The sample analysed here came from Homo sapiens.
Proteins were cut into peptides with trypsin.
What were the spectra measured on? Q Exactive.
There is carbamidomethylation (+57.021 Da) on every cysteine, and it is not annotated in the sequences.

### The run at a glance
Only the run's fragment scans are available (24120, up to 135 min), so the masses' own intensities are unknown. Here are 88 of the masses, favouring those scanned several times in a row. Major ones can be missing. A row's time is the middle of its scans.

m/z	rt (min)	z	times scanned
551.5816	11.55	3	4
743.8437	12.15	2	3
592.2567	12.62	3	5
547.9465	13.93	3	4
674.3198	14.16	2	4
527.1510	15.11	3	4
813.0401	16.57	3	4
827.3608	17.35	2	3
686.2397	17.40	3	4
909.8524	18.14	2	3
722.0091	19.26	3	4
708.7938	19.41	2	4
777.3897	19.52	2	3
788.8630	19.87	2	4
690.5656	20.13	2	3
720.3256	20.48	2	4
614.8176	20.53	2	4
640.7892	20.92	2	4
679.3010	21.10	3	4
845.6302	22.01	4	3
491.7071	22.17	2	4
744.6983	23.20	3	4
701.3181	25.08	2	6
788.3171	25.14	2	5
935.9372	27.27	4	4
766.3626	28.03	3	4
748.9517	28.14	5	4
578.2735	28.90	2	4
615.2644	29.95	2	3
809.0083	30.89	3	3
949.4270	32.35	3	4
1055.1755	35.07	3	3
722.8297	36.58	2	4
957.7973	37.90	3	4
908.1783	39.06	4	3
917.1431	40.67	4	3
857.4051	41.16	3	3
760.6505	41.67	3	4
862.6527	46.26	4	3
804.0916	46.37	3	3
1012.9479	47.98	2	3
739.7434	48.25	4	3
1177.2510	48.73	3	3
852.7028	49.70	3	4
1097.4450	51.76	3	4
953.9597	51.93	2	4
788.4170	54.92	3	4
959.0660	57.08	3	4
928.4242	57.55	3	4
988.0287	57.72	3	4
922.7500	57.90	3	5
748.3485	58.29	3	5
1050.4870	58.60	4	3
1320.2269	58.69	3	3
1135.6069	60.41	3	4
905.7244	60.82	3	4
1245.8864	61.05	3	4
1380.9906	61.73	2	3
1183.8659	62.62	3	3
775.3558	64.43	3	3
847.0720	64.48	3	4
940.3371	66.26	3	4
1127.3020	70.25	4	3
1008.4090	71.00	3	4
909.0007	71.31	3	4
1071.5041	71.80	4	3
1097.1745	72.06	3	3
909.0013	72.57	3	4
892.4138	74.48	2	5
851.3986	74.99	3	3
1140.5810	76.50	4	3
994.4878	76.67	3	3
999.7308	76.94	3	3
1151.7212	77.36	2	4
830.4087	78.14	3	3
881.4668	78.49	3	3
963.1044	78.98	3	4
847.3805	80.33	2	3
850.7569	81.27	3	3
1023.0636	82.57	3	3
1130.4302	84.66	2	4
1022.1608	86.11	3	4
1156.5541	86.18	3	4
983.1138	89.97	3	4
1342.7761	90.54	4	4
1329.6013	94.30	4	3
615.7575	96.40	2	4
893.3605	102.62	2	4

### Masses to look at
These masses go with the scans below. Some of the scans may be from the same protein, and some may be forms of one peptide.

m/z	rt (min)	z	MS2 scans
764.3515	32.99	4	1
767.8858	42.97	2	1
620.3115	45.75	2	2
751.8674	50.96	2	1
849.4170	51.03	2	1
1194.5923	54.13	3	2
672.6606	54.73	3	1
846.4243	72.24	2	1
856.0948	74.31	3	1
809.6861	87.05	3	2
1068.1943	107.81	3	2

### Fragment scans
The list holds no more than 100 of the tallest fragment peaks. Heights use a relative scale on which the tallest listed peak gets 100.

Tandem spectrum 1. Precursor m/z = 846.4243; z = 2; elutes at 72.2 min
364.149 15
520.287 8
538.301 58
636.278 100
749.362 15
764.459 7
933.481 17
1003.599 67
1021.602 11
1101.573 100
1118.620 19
Call: NLTFDPAALLPGAS(ph)PK (prob. 90%)
Ion assignments:
364.149: TFD internal
538.301: y(6)-H3PO4
636.278: y(6)
749.362: y(7)
764.459: y(8)-H3PO4
933.481: y(9)
1003.599: y(11)-H3PO4
1101.573: y(11)
1118.620: y(12)-H3PO4

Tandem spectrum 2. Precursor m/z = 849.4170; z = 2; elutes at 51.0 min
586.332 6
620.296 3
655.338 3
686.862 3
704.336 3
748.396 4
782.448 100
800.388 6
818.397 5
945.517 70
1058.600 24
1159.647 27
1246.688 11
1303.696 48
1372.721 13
Call: NLS(ph)GSTLYPVSNIPR (prob. 98%)
Ion assignments:
586.332: y(5)
655.338: b(7)-H3PO4
686.862: y(13)-H3PO4^2
782.448: y(7)
818.397: b(8)-H3PO4
945.517: y(8)
1058.600: y(9)
1159.647: y(10)
1246.688: y(11)
1303.696: y(12)
1372.721: y(13)-H3PO4

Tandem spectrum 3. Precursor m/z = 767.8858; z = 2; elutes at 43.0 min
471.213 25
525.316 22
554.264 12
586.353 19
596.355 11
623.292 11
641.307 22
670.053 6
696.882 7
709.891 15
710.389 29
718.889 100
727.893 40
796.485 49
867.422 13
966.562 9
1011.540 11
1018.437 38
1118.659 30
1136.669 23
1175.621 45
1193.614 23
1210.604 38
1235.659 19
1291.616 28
Call: HYGITS(ph)PISLAAPK (prob. 75%) / HYGIT(ph)SPISLAAPK (prob. 15%)
Positional isomers that this scan does not fully resolve.
Ion assignments under the best match:
554.264: b(5)-H2O
586.353: y(6)
641.307: b(6)-H3PO4
718.889: precursor-H3PO4^2
796.485: y(8)
966.562: y(10)-H3PO4
1018.437: b(9)-H2O
1136.669: y(12)-H3PO4
1193.614: b(12)-H3PO4
1291.616: b(12)

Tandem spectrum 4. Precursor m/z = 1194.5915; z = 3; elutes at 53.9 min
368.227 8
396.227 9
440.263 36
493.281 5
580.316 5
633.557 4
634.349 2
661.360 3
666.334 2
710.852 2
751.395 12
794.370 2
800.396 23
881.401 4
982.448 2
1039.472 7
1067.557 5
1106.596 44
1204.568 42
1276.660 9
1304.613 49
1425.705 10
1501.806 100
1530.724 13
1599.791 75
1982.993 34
Call: VSGEEELHTGPPAPQGPLSVPQGLPTQSLAS(ph)PPAR (prob. 55%) / other (prob. 45%)
Ion assignments:
396.227: QGPL internal
440.263: y(4)
493.281: PQGPL internal
580.316: y(6)-H3PO4
800.396: y(15)^2
881.401: b(8)
982.448: b(9)
1039.472: b(10)
1106.596: y(11)-H3PO4
1204.568: y(11)
1304.613: b(13)
1501.806: y(15)-H3PO4
1599.791: y(15)
1982.993: b(20)

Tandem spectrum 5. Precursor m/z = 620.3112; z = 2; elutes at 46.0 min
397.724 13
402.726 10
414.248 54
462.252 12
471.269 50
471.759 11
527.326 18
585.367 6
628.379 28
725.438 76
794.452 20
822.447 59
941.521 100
Call: TVFS(ph)PTLPAAR (prob. 99%)
Ion assignments:
397.724: y(8)-H3PO4^2
414.248: y(4)
471.269: y(9)-H3PO4^2
527.326: y(5)
628.379: y(6)
725.438: y(7)
794.452: y(8)-H3PO4
941.521: y(9)-H3PO4

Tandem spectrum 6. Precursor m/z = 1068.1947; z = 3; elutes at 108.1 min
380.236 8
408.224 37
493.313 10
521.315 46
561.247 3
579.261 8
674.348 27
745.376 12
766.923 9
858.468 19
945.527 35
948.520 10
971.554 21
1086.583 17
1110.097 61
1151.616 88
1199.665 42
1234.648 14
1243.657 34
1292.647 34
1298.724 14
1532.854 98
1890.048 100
Call: GS(ph)PALLPST(ph)PTMPLFPHVLDLLAPLDSSR (prob. 85%) / GS(ph)PALLPS(ph)TPTMPLFPHVLDLLAPLDSSR (prob. 5%)
Positional isomers that this scan does not fully resolve.
Ion assignments under the best match:
408.224: b(5)-H3PO4
521.315: b(6)-H3PO4
674.348: y(6)
745.376: y(7)
766.923: y(14)^2
858.468: y(8)
945.527: y(17)^2
971.554: y(9)
1086.583: y(10)
1110.097: y(20)^2
1151.616: y(21)-H3PO4^2
1199.665: y(11)
1243.657: y(23)-H3PO4^2
1292.647: y(23)^2
1298.724: y(12)
1532.854: y(14)
1890.048: y(17)

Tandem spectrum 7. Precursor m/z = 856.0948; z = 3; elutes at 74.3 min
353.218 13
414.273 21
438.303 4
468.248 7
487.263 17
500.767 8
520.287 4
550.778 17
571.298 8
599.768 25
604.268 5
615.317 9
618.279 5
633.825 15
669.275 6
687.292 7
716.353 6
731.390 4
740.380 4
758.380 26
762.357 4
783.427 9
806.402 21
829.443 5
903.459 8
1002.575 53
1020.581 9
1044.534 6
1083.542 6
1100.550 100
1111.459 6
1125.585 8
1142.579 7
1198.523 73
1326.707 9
Call: LQANLTFDPAALLPGAS(ph)PKS(ph)PGLK (prob. 60%) / other (prob. 40%)
Ion assignments:
353.218: PAAL internal
414.273: y(4)
550.778: y(11)-H3PO4^2
599.768: y(11)^2
783.427: y(16)-H3PO4^2
806.402: y(7)
903.459: b(8)
1100.550: y(11)-H3PO4
1142.579: b(11)
1198.523: y(11)
1326.707: y(13)-H3PO4

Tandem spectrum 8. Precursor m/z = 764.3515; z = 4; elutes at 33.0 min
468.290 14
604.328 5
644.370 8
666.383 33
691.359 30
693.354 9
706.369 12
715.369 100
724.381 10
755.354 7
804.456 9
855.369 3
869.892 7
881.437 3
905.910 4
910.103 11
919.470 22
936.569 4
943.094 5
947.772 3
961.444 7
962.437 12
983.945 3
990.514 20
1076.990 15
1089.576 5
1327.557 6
Call: VESEESGDEEGKKHSS(ph)GIVADLSEQSLK (prob. 15%) / VESEESGDEEGKKHS(ph)SGIVADLSEQSLK (prob. 15%) / VESEES(ph)GDEEGKKHSSGIVADLSEQSLK (prob. 15%) / VES(ph)EESGDEEGKKHSSGIVADLSEQSLK (prob. 15%) / other (prob. 40%)
Positional isomers that this scan does not fully resolve.
Ion assignments under the best match:
604.328: y(5)
691.359: y(6)
919.470: y(8)
983.945: b(19)-H3PO4^2
990.514: y(9)
1076.990: b(21)-H3PO4^2
1089.576: y(10)

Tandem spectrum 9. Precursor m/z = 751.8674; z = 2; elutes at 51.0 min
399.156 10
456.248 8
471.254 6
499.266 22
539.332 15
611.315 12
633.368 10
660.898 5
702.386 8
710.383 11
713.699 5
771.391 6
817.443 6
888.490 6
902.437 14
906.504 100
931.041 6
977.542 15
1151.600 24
Call: AS(ph)LSSAPVVLVGDHA (prob. 80%) / ASLS(ph)SAPVVLVGDHA (prob. 5%) / other (prob. 15%)
Positional isomers that this scan does not fully resolve.
Ion assignments under the best match:
611.315: y(6)
710.383: y(7)
888.490: y(9)-H2O
906.504: y(9)
977.542: y(10)
1151.600: y(12)

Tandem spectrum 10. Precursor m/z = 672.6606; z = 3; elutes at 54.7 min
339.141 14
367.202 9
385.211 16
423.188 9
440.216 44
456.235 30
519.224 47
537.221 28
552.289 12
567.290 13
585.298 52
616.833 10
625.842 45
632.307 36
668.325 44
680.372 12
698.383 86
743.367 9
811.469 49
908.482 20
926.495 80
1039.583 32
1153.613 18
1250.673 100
Call: ESAS(ph)PTIPNLDLLEAHTK (prob. 75%) / ES(ph)ASPTIPNLDLLEAHTK (prob. 15%) / other (prob. 10%)
Positional isomers that this scan does not fully resolve.
Ion assignments under the best match:
440.216: PNLD internal
567.290: y(5)-H2O
585.298: y(5)
616.833: y(11)-H2O^2
625.842: y(11)^2
668.325: b(7)-H3PO4
680.372: y(6)-H2O
698.383: y(6)
811.469: y(7)
908.482: y(8)-H2O
926.495: y(8)
1039.583: y(9)
1153.613: y(10)
1250.673: y(11)

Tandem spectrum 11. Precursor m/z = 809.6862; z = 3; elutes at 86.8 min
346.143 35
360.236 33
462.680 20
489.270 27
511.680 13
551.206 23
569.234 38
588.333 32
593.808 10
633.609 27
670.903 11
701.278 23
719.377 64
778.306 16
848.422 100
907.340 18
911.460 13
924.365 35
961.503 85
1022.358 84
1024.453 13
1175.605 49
Call: QQDS(ph)QPEEVMDVLEMVENVK (prob. 90%)
Ion assignments:
346.143: VMD internal
489.270: y(4)
569.234: b(5)-H3PO4
588.333: y(5)
719.377: y(6)
848.422: y(7)
924.365: b(8)-H3PO4
961.503: y(8)
1022.358: b(8)
1175.605: y(10)

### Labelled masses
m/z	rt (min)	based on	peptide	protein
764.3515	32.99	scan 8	VESEESGDEEGKKHSS(ph)GIVADLSEQSLK (only a guess)	PPP1R7, if the peptide is right
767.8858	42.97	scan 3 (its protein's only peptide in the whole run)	HYGITS(ph)PISLAAPK (site uncertain)	PAPOLA (rests on one peptide)
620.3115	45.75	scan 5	TVFS(ph)PTLPAAR	ZC3HAV1
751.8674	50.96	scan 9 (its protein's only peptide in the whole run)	AS(ph)LSSAPVVLVGDHA (site uncertain)	MKNK2 (rests on one peptide)
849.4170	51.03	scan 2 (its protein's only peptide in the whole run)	NLS(ph)GSTLYPVSNIPR	RFX7 (rests on one peptide)
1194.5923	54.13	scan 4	VSGEEELHTGPPAPQGPLSVPQGLPTQSLAS(ph)PPAR (uncertain)	PPP6R1, if the peptide is right
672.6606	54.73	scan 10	ESAS(ph)PTIPNLDLLEAHTK (site uncertain)	PHF2
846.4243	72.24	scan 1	NLTFDPAALLPGAS(ph)PK	RCSD1
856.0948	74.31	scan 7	LQANLTFDPAALLPGAS(ph)PKS(ph)PGLK (uncertain)	RCSD1, if the peptide is right
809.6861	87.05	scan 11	QQDS(ph)QPEEVMDVLEMVENVK	PNN
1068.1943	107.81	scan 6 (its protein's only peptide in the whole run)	GS(ph)PALLPST(ph)PTMPLFPHVLDLLAPLDSSR (site uncertain)	ZC3H7B (rests on one peptide)